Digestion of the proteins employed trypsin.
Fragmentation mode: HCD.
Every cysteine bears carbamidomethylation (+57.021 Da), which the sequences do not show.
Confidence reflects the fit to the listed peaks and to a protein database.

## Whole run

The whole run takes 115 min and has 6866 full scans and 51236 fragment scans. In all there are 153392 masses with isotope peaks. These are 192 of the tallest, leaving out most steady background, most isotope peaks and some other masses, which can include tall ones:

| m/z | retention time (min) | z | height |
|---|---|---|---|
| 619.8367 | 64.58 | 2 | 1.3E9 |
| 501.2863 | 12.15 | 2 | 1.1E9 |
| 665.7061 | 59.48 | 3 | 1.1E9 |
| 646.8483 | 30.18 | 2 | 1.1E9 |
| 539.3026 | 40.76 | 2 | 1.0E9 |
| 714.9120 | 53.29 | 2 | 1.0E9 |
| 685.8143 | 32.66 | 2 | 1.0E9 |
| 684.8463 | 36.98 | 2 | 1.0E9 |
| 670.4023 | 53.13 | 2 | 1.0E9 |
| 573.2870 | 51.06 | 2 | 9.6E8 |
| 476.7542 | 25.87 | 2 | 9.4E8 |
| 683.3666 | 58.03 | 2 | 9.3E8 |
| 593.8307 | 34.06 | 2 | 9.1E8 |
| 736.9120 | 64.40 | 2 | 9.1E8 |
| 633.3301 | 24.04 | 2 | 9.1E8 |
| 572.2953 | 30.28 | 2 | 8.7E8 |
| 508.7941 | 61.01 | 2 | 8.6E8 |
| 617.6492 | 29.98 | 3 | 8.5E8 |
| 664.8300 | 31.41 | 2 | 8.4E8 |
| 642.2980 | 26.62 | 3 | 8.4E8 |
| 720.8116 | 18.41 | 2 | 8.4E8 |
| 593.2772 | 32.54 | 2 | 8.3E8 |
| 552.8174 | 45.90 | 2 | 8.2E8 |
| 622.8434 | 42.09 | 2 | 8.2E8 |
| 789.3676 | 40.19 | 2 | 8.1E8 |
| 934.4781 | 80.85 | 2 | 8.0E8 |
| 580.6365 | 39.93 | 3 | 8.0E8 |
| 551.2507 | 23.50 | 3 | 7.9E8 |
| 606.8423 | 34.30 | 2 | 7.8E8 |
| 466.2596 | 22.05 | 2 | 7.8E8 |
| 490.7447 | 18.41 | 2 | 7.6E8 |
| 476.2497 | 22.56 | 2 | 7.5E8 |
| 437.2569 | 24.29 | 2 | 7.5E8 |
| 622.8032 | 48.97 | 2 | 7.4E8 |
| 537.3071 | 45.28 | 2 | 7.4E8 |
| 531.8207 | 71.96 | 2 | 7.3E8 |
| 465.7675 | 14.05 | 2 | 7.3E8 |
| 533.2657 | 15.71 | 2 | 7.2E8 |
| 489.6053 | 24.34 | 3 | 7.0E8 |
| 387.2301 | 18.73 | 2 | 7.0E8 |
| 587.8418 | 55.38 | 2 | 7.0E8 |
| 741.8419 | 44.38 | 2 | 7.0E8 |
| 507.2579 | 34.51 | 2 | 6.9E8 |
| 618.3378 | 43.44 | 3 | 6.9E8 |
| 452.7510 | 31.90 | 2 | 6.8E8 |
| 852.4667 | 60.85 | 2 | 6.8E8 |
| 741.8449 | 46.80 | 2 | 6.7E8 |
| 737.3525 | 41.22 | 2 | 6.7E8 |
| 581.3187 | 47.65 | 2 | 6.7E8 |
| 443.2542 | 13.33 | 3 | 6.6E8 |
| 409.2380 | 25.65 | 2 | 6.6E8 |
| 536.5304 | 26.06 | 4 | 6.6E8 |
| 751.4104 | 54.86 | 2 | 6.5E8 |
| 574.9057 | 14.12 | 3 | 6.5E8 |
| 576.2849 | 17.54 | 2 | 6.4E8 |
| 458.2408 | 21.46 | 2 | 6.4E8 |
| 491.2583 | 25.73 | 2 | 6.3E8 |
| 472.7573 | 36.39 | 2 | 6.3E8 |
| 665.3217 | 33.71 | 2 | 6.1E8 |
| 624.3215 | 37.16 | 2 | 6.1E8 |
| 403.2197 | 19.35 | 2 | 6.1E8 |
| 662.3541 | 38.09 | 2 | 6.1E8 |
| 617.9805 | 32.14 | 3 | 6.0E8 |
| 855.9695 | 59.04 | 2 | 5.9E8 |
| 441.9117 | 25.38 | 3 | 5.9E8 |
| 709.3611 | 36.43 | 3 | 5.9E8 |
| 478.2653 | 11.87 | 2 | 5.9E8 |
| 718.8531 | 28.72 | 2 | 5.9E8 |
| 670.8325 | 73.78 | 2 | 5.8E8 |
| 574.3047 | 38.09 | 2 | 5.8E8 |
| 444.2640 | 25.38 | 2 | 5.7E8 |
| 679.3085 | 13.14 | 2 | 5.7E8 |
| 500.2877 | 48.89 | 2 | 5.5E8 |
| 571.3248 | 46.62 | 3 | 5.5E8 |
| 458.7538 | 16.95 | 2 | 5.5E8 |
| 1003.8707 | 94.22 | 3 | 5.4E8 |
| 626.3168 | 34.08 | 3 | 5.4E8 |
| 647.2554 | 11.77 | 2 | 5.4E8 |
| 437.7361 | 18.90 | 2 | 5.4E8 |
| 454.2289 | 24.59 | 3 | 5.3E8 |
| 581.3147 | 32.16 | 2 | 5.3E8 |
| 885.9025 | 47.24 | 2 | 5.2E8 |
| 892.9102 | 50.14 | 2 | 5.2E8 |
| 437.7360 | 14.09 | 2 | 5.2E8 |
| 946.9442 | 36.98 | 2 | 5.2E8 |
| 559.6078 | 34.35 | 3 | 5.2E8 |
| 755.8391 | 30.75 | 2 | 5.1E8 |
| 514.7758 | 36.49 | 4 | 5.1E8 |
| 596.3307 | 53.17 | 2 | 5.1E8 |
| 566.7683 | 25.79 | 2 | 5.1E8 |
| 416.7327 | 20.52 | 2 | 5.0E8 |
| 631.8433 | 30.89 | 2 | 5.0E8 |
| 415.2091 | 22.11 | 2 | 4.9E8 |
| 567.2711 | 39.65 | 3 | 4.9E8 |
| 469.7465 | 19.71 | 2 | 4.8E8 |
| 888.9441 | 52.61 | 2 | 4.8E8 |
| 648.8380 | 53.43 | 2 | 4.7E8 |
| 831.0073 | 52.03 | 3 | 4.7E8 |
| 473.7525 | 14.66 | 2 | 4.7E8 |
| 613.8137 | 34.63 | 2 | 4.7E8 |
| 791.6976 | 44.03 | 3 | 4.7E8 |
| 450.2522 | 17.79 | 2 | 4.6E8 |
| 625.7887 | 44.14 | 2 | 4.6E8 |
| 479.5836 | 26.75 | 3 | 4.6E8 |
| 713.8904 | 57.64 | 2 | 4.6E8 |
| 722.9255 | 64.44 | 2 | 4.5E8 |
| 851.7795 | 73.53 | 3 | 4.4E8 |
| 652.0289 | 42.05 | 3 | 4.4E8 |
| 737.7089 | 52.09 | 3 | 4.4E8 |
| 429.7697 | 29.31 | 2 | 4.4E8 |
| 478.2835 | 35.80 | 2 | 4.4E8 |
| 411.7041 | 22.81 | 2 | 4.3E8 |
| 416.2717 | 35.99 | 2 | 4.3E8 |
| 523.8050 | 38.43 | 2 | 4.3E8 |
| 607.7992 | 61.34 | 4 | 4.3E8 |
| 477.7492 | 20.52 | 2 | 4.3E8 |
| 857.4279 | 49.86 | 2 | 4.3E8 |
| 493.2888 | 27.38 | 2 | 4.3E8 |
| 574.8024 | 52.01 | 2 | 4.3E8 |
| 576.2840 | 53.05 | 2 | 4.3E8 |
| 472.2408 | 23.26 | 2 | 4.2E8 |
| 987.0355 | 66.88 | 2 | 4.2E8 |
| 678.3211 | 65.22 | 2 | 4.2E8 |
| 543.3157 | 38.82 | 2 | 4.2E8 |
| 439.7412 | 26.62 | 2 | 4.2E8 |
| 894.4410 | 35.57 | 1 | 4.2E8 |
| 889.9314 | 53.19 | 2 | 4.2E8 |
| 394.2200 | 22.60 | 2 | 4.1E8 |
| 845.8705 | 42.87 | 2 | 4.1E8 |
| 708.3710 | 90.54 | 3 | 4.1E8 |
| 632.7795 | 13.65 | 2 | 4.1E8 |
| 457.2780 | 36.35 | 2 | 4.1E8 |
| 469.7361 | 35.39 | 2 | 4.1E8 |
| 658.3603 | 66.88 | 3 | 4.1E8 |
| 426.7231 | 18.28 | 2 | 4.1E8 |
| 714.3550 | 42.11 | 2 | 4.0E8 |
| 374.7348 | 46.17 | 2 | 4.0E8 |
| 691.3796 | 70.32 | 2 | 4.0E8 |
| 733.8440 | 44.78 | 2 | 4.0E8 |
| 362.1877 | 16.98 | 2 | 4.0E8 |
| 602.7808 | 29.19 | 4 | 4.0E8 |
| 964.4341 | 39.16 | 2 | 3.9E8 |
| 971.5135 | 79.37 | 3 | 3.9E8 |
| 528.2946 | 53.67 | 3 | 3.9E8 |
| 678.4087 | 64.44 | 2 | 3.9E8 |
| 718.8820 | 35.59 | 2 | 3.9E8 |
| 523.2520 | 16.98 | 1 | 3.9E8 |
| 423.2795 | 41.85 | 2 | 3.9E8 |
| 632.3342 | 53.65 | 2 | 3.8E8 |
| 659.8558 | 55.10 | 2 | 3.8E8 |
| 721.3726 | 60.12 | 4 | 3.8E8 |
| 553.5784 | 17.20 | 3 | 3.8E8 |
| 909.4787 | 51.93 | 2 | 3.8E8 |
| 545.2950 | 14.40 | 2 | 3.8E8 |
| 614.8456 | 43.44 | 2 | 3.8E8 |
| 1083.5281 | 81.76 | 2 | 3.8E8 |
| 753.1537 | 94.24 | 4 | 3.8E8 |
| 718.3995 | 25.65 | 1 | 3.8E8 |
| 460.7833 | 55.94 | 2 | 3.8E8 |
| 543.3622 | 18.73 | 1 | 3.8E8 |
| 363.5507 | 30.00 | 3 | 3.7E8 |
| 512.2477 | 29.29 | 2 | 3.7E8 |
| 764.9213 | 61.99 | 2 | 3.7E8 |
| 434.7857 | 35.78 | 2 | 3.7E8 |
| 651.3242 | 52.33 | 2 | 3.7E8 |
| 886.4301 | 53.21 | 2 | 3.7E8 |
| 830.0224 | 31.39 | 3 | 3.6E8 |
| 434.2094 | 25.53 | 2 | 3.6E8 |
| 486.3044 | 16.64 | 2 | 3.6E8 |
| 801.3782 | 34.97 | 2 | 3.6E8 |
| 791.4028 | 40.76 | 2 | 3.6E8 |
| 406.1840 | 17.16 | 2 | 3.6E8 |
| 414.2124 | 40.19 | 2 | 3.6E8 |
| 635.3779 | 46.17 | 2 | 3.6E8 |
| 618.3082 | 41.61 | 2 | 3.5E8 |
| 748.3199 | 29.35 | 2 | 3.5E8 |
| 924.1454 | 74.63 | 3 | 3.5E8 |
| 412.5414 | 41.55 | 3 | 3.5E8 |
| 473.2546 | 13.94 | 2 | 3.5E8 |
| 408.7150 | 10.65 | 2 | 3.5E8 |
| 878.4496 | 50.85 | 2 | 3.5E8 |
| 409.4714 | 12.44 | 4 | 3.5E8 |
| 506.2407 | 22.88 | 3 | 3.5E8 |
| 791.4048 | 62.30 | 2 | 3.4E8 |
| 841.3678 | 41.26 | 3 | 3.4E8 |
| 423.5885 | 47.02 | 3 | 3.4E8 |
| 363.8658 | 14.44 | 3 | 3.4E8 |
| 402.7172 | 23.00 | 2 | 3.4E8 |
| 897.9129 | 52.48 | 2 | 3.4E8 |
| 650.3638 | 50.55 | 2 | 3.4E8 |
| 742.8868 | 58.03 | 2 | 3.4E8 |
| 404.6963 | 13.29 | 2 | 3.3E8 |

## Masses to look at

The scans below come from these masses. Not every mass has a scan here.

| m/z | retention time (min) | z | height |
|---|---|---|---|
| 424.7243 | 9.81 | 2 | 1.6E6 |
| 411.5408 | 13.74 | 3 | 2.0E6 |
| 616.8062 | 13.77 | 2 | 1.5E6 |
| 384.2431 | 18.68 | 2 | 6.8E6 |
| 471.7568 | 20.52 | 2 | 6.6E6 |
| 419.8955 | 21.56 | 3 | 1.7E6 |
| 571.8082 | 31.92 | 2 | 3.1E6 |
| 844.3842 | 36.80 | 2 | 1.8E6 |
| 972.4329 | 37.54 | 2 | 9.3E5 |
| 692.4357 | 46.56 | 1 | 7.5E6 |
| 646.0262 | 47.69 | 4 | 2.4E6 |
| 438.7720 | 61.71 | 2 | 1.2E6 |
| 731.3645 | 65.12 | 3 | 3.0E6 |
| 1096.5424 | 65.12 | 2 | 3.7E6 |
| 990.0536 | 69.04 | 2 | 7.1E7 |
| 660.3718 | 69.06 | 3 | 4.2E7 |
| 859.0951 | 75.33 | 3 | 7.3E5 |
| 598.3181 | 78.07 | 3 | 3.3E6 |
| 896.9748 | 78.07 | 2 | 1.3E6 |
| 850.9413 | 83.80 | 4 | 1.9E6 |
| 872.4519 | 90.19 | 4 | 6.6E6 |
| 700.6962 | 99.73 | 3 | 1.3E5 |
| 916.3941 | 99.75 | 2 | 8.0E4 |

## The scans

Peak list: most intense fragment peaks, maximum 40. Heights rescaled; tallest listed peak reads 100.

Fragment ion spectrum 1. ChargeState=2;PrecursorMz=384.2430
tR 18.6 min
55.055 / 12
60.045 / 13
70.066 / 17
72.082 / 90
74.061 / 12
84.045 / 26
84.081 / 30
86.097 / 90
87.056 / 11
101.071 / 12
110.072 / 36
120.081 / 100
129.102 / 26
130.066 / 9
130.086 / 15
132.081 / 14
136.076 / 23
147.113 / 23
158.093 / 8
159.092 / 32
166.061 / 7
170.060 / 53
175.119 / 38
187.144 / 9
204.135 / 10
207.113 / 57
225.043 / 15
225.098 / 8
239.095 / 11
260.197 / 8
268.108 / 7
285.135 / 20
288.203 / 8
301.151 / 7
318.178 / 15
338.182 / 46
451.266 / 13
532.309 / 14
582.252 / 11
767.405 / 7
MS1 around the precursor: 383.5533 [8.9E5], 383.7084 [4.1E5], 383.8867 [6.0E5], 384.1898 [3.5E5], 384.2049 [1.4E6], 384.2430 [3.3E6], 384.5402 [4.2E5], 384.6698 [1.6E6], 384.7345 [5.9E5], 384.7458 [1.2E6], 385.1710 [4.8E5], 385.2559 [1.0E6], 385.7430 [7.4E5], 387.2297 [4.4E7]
Best match: VHTGILK
Assignment confidence: about even, 50%
Alternatives: ASVHLLK (less likely, 25%)
More than one sequence is compatible with the scan.
Fragment annotation under the best match: 147.11 is y1 | 260.20 is y2 | 338.18 is b3 | 129.10 is y1-H2O | 130.09 is y1-NH3 | 72.08 is immonium V | 74.06 is immonium T | 84.08 is immonium K-NH3 | 86.10 is immonium L/I | 110.07 is immonium H

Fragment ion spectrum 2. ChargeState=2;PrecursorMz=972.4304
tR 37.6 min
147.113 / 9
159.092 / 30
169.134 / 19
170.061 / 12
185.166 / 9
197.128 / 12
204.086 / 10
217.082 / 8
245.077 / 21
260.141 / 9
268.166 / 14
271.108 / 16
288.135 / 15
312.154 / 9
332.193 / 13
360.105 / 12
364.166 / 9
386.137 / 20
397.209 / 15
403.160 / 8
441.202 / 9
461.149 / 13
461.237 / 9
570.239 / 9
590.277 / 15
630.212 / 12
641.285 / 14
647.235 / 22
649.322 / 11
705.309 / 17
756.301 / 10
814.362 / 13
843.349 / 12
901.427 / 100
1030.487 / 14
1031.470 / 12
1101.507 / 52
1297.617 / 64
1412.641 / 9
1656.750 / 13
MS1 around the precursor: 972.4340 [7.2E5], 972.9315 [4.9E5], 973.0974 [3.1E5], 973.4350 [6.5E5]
Best match: WTDEDPVAEPVDEEANK
Assignment confidence: almost certain, 99%
Alternatives: none
Fragment annotation: 147.11 is y1 | 332.19 is y3 | 461.24 is y4 | 590.28 is y5 | 705.31 is y6 | 901.43 is y8 | 1030.49 is y9 | 1101.51 is y10 | 1297.62 is y12 | 649.32 is y12^2 | 1412.64 is y13 | 1656.75 is y15 | 288.14 is b2 | 403.16 is b3 | 647.24 is b5 | 843.35 is b7 | 260.14 is a2 | 169.13 is PV-CO internal | 197.13 is PV internal | 217.08 is TD internal | 245.08 is DE internal | 268.17 is PVA internal | 312.15 is DPV internal | 360.11 is DED internal | 397.21 is PVAE internal | 441.20 is EDPV internal | 461.15 is TDED internal | 570.24 is PVDEE internal | 159.09 is immonium W

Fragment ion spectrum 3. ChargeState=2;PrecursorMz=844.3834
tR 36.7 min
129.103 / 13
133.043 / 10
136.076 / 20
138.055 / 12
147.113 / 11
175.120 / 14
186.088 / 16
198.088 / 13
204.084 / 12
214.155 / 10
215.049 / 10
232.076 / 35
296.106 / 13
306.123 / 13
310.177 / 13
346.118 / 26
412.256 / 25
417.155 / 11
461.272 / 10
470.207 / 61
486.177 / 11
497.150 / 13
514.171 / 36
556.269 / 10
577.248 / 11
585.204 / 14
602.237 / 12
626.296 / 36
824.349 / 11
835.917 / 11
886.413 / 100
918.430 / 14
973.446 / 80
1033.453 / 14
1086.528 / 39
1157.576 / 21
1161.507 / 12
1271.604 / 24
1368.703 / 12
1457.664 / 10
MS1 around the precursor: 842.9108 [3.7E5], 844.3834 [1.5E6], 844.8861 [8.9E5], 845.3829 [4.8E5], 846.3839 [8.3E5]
Best match: ACGQNALSPYGVCYK
Assignment confidence: almost certain, 99%
Alternatives: none
Fragment annotation: 147.11 is y1 | 310.18 is y2 | 470.21 is y3 | 626.30 is y5 | 886.41 is y7 | 973.45 is y8 | 1086.53 is y9 | 1157.58 is y10 | 1271.60 is y11 | 232.08 is b2 | 417.16 is b4 | 602.24 is b6 | 129.10 is y1-H2O | 514.17 is b5-NH3 | 585.20 is b6-NH3 | 186.09 is GQ internal | 346.12 is CGQ internal | 577.25 is PYGVC internal | 133.04 is immonium C(cam) | 136.08 is immonium Y

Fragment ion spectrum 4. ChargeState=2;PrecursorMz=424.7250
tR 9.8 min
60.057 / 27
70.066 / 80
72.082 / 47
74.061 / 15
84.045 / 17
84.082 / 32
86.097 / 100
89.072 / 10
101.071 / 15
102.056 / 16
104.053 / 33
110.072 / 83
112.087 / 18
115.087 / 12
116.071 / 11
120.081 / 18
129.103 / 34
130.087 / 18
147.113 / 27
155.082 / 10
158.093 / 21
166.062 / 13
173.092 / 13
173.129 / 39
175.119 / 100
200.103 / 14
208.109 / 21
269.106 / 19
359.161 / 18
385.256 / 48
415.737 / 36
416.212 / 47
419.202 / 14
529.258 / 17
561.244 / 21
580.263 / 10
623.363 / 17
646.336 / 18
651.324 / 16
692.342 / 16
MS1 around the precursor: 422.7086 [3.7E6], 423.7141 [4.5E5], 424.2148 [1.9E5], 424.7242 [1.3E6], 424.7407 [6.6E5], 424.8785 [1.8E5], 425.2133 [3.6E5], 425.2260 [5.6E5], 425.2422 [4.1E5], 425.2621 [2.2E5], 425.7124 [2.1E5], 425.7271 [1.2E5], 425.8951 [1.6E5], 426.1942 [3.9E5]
Best match: RGESMLR
Assignment confidence: highly likely, 90%
Alternatives: none
Fragment annotation: 175.12 is y1 | 692.34 is y6 | 561.24 is b5 | 158.09 is y1-NH3 | 416.21 is p-NH3^2 | 84.05 is immonium E-H2O | 86.10 is immonium L/I | 102.06 is immonium E | 104.05 is immonium M | 112.09 is immonium R-NH3

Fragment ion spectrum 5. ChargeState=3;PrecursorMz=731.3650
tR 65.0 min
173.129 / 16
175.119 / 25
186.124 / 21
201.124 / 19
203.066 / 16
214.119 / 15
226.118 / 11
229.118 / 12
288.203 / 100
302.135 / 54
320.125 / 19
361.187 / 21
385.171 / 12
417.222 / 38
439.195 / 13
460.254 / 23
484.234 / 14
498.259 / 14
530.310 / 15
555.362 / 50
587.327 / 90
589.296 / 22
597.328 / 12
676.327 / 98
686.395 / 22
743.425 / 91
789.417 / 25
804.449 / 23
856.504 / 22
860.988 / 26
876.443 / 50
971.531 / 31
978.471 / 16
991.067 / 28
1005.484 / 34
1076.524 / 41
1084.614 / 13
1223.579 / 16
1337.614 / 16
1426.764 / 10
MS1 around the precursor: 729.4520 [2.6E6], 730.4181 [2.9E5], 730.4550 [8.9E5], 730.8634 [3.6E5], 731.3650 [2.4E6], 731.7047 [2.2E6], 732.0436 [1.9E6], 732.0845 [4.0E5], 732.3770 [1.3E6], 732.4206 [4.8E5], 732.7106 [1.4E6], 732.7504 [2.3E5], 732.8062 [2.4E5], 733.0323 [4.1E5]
Best match: SDVITVEGPAFAESISEGDIR
Assignment confidence: almost certain, 99%
Alternatives: none
Fragment annotation: 175.12 is y1 | 288.20 is y2 | 460.25 is y4 | 589.30 is y5 | 676.33 is y6 | 789.42 is y7 | 876.44 is y8 | 1005.48 is y9 | 1076.52 is y10 | 203.07 is b2 | 302.14 is b3 | 498.26 is b5-H2O | 597.33 is b6-H2O | 173.13 is TV-CO internal | 201.12 is TV internal | 226.12 is GPA internal | 229.12 is VE internal

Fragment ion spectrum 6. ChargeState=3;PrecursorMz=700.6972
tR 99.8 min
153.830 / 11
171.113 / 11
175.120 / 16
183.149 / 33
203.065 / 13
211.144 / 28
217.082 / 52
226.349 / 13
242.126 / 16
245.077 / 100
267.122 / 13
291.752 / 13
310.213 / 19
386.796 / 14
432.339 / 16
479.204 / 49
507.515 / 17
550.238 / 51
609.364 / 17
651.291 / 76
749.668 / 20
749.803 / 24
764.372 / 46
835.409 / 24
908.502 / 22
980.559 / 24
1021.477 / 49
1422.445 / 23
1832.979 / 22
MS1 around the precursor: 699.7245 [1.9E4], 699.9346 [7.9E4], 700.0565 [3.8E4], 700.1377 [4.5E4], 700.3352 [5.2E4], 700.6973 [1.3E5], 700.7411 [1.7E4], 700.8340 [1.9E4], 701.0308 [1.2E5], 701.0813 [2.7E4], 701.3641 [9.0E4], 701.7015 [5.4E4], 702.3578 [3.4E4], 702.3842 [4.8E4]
Best match: DEIPLVLDALGEALTASGCR
Assignment confidence: highly likely, 90%
Alternatives: none
Fragment annotation: 175.12 is y1 | 479.20 is y4 | 550.24 is y5 | 651.29 is y6 | 764.37 is y7 | 835.41 is y8 | 1021.48 is y10 | 245.08 is b2 | 217.08 is a2 | 171.11 is LG internal | 183.15 is IP-CO internal | 211.14 is IP internal | 310.21 is PLV internal | 609.36 is PLVLDA internal

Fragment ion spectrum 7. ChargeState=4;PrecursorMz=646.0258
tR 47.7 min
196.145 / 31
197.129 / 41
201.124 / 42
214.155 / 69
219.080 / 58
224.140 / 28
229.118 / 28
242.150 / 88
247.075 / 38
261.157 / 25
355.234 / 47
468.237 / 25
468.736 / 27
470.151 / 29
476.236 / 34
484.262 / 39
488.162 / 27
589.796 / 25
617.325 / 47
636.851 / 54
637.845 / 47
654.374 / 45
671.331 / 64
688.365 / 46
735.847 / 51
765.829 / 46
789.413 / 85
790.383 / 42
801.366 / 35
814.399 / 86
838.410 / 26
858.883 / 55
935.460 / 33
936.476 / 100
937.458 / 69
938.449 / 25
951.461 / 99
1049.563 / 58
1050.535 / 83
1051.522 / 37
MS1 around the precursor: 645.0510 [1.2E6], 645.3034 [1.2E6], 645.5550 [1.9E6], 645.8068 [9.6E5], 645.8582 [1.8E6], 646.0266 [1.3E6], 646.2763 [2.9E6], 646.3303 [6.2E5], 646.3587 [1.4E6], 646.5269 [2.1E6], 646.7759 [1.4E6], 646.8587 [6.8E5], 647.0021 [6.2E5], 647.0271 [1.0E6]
Best match: ESSSDLDMDMEYNIHCGIAHTR
Assignment confidence: highly likely, 90%
Alternatives: none
Fragment annotation: 484.26 is y4 | 654.37 is y6 | 814.40 is y7 | 951.46 is y8 | 476.24 is y8^2 | 589.80 is y10^2 | 671.33 is y11^2 | 735.85 is y12^2 | 801.37 is y13^2 | 858.88 is y14^2 | 488.16 is b5-H2O
Probable second peptide in the scan: QLLFTAGADLNK, charge 2, m/z 645.86; its peaks: 242.15 is b2 | 261.16 is y2 | 355.23 is b3 | 617.33 is y6 | 688.37 is y7 | 789.41 is y8 | 936.48 is y9 | 1049.56 is y10

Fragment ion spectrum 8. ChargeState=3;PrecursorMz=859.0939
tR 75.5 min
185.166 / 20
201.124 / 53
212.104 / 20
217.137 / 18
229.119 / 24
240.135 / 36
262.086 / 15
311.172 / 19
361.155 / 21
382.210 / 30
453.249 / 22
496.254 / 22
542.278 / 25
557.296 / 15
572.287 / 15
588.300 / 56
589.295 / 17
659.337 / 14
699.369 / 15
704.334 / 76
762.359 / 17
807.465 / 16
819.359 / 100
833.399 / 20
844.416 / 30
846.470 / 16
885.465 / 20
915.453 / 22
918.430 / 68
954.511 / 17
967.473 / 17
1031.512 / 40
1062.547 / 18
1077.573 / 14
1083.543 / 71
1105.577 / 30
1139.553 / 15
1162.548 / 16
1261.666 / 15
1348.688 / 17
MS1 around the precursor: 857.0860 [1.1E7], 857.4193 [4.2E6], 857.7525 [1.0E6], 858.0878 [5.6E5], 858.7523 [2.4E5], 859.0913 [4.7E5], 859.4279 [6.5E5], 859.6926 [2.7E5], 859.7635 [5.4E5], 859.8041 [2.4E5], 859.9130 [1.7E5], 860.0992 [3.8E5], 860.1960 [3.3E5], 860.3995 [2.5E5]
Best match: IDSIGLAHFPNFTMLVDGENTQR
Assignment confidence: highly likely, 90%
Alternatives: none
Fragment annotation: 704.33 is y6 | 819.36 is y7 | 918.43 is y8 | 1031.51 is y9 | 1162.55 is y10 | 229.12 is b2 | 954.51 is b9 | 201.12 is a2

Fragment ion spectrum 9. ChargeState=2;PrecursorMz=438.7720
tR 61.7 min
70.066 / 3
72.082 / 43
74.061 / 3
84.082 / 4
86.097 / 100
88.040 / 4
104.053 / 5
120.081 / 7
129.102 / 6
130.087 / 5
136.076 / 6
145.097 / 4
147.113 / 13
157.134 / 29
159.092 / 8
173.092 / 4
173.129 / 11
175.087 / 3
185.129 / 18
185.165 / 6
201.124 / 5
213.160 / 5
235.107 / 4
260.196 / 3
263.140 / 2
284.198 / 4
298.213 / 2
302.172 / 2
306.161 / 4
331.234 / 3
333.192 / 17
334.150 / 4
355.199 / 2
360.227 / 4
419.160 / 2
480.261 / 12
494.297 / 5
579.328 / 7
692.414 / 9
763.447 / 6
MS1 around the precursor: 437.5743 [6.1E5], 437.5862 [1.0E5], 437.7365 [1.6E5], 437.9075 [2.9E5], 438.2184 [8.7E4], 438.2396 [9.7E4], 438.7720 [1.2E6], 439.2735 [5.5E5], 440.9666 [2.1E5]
Best match: LALVFWK
Assignment confidence: almost certain, 99%
Alternatives: none
Fragment annotation: 147.11 is y1 | 333.19 is y2 | 480.26 is y3 | 579.33 is y4 | 692.41 is y5 | 763.45 is y6 | 185.13 is b2 | 298.21 is b3 | 129.10 is y1-H2O | 130.09 is y1-NH3 | 157.13 is a2 | 185.17 is LV-CO internal | 213.16 is LV internal | 284.20 is ALV internal | 360.23 is LVF internal | 72.08 is immonium V | 84.08 is immonium K-NH3 | 86.10 is immonium L/I | 120.08 is immonium F | 159.09 is immonium W

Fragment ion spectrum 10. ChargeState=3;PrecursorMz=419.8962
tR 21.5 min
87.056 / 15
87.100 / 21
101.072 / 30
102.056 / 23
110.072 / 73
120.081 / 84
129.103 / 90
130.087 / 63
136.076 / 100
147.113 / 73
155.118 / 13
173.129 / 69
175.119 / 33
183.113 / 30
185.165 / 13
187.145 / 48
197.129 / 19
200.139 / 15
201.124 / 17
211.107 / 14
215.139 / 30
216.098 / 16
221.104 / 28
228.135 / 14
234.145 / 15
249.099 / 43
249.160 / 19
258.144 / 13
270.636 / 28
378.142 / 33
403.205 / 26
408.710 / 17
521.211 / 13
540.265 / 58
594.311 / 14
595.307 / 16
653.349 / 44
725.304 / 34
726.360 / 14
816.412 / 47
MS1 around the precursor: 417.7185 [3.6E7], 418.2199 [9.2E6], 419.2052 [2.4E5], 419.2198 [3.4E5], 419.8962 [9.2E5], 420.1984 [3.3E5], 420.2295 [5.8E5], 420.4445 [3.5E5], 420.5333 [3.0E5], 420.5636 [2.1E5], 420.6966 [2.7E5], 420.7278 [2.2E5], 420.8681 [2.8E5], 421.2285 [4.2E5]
Best match: LNTLYLHNNR
Assignment confidence: almost certain, 99%
Alternatives: none
Fragment annotation: 175.12 is y1 | 403.21 is y3 | 540.27 is y4 | 270.64 is y4^2 | 653.35 is y5 | 816.41 is y6 | 408.71 is y6^2 | 228.14 is b2 | 211.11 is b2-NH3 | 200.14 is a2 | 87.06 is immonium N | 110.07 is immonium H | 136.08 is immonium Y

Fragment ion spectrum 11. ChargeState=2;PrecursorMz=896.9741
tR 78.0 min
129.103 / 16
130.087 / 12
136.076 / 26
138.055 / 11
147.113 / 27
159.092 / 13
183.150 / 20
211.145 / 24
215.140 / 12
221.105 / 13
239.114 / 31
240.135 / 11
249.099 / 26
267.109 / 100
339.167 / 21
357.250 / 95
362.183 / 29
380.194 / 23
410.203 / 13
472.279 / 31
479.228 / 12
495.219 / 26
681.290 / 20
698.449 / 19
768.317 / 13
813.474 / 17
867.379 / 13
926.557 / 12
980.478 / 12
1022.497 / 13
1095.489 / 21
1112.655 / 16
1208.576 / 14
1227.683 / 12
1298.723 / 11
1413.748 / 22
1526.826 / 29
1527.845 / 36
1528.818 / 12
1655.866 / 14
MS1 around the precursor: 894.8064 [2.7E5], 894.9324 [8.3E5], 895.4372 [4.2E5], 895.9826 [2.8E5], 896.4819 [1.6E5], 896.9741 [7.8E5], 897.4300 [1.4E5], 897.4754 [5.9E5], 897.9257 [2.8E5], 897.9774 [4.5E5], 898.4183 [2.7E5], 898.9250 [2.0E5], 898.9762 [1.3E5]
Best match: HEIDADSVIDLIDPLK
Assignment confidence: almost certain, 99%
Alternatives: none
Fragment annotation: 147.11 is y1 | 357.25 is y3 | 472.28 is y4 | 698.45 is y6 | 813.47 is y7 | 926.56 is y8 | 1112.66 is y10 | 1227.68 is y11 | 1298.72 is y12 | 1413.75 is y13 | 1526.83 is y14 | 1655.87 is y15 | 267.11 is b2 | 380.19 is b3 | 495.22 is b4 | 681.29 is b6 | 768.32 is b7 | 867.38 is b8 | 980.48 is b9 | 1095.49 is b10 | 1208.58 is b11 | 129.10 is y1-H2O | 130.09 is y1-NH3 | 249.10 is b2-H2O | 362.18 is b3-H2O | 239.11 is a2 | 183.15 is PL-CO internal | 211.15 is PL internal

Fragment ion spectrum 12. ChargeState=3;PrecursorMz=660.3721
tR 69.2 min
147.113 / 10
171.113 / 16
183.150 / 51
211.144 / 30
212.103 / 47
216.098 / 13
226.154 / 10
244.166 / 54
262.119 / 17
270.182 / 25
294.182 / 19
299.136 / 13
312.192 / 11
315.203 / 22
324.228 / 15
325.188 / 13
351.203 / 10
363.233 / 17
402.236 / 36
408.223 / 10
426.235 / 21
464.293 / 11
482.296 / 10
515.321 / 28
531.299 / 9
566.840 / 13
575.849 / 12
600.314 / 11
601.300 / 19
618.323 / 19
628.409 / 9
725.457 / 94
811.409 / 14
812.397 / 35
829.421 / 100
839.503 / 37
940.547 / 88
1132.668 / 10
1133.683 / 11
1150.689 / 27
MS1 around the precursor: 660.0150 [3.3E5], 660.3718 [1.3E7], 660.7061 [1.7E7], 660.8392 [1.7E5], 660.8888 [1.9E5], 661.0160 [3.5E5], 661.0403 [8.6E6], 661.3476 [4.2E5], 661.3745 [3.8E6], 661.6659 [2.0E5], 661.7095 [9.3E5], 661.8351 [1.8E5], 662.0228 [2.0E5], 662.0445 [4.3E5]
Best match: LGVFNSPNPLTNPLLSAPK
Assignment confidence: almost certain, 99%
Alternatives: none
Fragment annotation: 147.11 is y1 | 244.17 is y2 | 315.20 is y3 | 402.24 is y4 | 515.32 is y5 | 628.41 is y6 | 725.46 is y7 | 363.23 is y7^2 | 839.50 is y8 | 940.55 is y9 | 1150.69 is y11 | 575.85 is y11^2 | 171.11 is b2 | 270.18 is b3 | 618.32 is b6 | 829.42 is b8 | 226.15 is y2-H2O | 1132.67 is y11-H2O | 566.84 is y11-H2O^2 | 600.31 is b6-H2O | 601.30 is b6-NH3 | 811.41 is b8-H2O | 812.40 is b8-NH3 | 183.15 is PL-CO internal | 211.14 is PL internal | 212.10 is PN internal | 216.10 is TN internal | 262.12 is FN internal | 294.18 is PLT-H2O internal | 299.14 is NSP internal | 312.19 is PLT internal | 324.23 is PLL internal | 325.19 is NPL internal | 426.24 is NPLT internal | 482.30 is PLLSA internal

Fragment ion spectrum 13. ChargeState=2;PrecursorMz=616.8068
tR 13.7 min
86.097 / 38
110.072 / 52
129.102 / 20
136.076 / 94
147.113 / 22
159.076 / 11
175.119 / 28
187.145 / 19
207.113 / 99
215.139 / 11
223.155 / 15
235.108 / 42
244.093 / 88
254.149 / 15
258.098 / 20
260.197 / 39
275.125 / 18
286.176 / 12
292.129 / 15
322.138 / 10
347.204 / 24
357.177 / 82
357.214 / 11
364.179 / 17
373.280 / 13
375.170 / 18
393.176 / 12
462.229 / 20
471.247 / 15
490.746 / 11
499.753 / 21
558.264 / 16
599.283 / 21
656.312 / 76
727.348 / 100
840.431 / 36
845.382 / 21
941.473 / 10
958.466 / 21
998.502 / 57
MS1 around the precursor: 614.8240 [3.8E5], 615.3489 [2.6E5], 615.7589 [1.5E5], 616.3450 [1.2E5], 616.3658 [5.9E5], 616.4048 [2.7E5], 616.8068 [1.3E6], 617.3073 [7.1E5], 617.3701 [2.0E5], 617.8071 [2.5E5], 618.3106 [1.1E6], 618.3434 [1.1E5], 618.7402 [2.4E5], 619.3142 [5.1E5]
Best match: AYGTLAGHDATR
Assignment confidence: almost certain, 99%
Alternatives: none
Fragment annotation: 175.12 is y1 | 347.20 is y3 | 462.23 is y4 | 599.28 is y5 | 656.31 is y6 | 727.35 is y7 | 364.18 is y7^2 | 840.43 is y8 | 941.47 is y9 | 471.25 is y9^2 | 998.50 is y10 | 499.75 is y10^2 | 235.11 is b2 | 292.13 is b3 | 393.18 is b4 | 490.75 is y10-H2O^2 | 375.17 is b4-H2O | 207.11 is a2 | 159.08 is GT internal | 187.15 is TL-CO internal | 215.14 is TL internal | 286.18 is TLA internal | 322.14 is YGT internal | 86.10 is immonium L/I | 110.07 is immonium H | 136.08 is immonium Y

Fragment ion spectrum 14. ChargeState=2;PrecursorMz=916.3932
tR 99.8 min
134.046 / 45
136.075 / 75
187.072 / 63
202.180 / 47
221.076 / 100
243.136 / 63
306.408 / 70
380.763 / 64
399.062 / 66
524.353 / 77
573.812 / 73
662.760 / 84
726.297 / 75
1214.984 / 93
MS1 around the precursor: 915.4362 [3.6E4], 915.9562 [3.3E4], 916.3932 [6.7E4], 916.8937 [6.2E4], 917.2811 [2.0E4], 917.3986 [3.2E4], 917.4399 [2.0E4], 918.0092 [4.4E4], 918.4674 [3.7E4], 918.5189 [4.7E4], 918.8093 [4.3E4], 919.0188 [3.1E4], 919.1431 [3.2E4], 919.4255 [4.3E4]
Best match: IEFEEFWELMAGESD
Assignment confidence: about even, 60%
Alternatives: none
Fragment annotation: 134.05 is y1 | 221.08 is y2 | 243.14 is b2

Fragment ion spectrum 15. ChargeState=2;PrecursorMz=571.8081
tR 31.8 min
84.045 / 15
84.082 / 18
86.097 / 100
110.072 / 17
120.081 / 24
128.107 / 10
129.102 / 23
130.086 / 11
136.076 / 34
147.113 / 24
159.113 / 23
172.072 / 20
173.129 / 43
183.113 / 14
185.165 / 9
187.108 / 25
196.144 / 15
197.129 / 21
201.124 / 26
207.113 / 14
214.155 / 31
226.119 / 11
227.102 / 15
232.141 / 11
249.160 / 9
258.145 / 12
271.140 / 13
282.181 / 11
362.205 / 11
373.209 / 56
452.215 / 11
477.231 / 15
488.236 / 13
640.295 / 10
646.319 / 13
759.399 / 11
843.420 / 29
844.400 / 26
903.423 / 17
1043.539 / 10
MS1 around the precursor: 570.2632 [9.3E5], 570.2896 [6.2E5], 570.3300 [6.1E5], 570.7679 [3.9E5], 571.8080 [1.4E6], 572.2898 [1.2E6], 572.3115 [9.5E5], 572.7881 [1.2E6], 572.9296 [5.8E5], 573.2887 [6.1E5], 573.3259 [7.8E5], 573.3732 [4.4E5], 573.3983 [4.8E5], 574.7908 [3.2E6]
Best match: VSLGNAIDPEK
Assignment confidence: almost certain, 99%
Alternatives: none
Fragment annotation: 147.11 is y1 | 373.21 is y3 | 488.24 is y4 | 843.42 is y8 | 1043.54 is y10 | 187.11 is b2 | 129.10 is y1-H2O | 130.09 is y1-NH3 | 258.15 is y2-H2O | 282.18 is b3-H2O | 159.11 is a2 | 84.05 is immonium E-H2O | 84.08 is immonium K-NH3 | 86.10 is immonium L/I

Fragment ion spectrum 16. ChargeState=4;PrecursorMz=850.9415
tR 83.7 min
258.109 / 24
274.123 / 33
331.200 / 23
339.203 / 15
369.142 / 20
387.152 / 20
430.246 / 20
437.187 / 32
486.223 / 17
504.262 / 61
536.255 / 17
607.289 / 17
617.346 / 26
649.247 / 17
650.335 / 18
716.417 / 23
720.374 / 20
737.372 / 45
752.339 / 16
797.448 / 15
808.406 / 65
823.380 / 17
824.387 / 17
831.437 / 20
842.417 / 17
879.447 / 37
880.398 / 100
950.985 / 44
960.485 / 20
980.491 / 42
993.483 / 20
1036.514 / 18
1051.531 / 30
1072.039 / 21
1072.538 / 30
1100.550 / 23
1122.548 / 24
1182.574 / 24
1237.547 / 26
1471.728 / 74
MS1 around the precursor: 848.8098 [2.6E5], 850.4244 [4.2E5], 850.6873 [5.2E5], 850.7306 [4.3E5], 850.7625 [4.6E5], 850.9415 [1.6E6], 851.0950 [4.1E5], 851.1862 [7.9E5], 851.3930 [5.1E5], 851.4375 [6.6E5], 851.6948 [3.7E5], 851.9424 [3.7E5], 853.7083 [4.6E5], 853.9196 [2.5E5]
Best match: ESTSVGLSVLGQVAGNPGFKPWEVEDVLPTMR isolated at M+1
Assignment confidence: highly likely, 90%
Alternatives: none
Fragment annotation: 504.26 is y4 | 617.35 is y5 | 716.42 is y6 | 831.44 is y7 | 960.49 is y8 | 1471.73 is y12 | 950.99 is y16^2 | 1036.51 is y18^2 | 1072.04 is y19^2 | 387.15 is b4-H2O | 486.22 is b5-H2O | 842.42 is b9-H2O | 430.25 is PGFK internal | 1072.54 is y19^2 13C

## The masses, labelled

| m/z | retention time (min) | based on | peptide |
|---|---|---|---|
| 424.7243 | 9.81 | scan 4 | RGESMLR |
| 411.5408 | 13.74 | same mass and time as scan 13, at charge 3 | AYGTLAGHDATR |
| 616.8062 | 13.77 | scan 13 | AYGTLAGHDATR |
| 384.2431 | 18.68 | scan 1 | VHTGILK (uncertain) |
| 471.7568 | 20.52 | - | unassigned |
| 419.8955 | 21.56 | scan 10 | LNTLYLHNNR |
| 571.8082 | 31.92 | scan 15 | VSLGNAIDPEK |
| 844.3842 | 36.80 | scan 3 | ACGQNALSPYGVCYK |
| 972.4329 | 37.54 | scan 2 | WTDEDPVAEPVDEEANK |
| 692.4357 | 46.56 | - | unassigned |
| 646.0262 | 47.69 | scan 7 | ESSSDLDMDMEYNIHCGIAHTR |
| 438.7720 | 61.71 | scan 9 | LALVFWK |
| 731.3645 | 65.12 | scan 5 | SDVITVEGPAFAESISEGDIR |
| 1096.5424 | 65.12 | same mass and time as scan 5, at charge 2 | SDVITVEGPAFAESISEGDIR |
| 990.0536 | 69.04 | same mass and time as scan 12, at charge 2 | LGVFNSPNPLTNPLLSAPK |
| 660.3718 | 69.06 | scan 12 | LGVFNSPNPLTNPLLSAPK |
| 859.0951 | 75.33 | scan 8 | IDSIGLAHFPNFTMLVDGENTQR |
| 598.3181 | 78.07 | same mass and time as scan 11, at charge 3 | HEIDADSVIDLIDPLK |
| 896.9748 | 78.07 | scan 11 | HEIDADSVIDLIDPLK |
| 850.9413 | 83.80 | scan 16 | ESTSVGLSVLGQVAGNPGFKPWEVEDVLPTMR isolated at M+1 |
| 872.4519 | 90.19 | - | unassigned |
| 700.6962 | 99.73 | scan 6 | DEIPLVLDALGEALTASGCR |
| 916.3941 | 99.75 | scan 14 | IEFEEFWELMAGESD (uncertain) |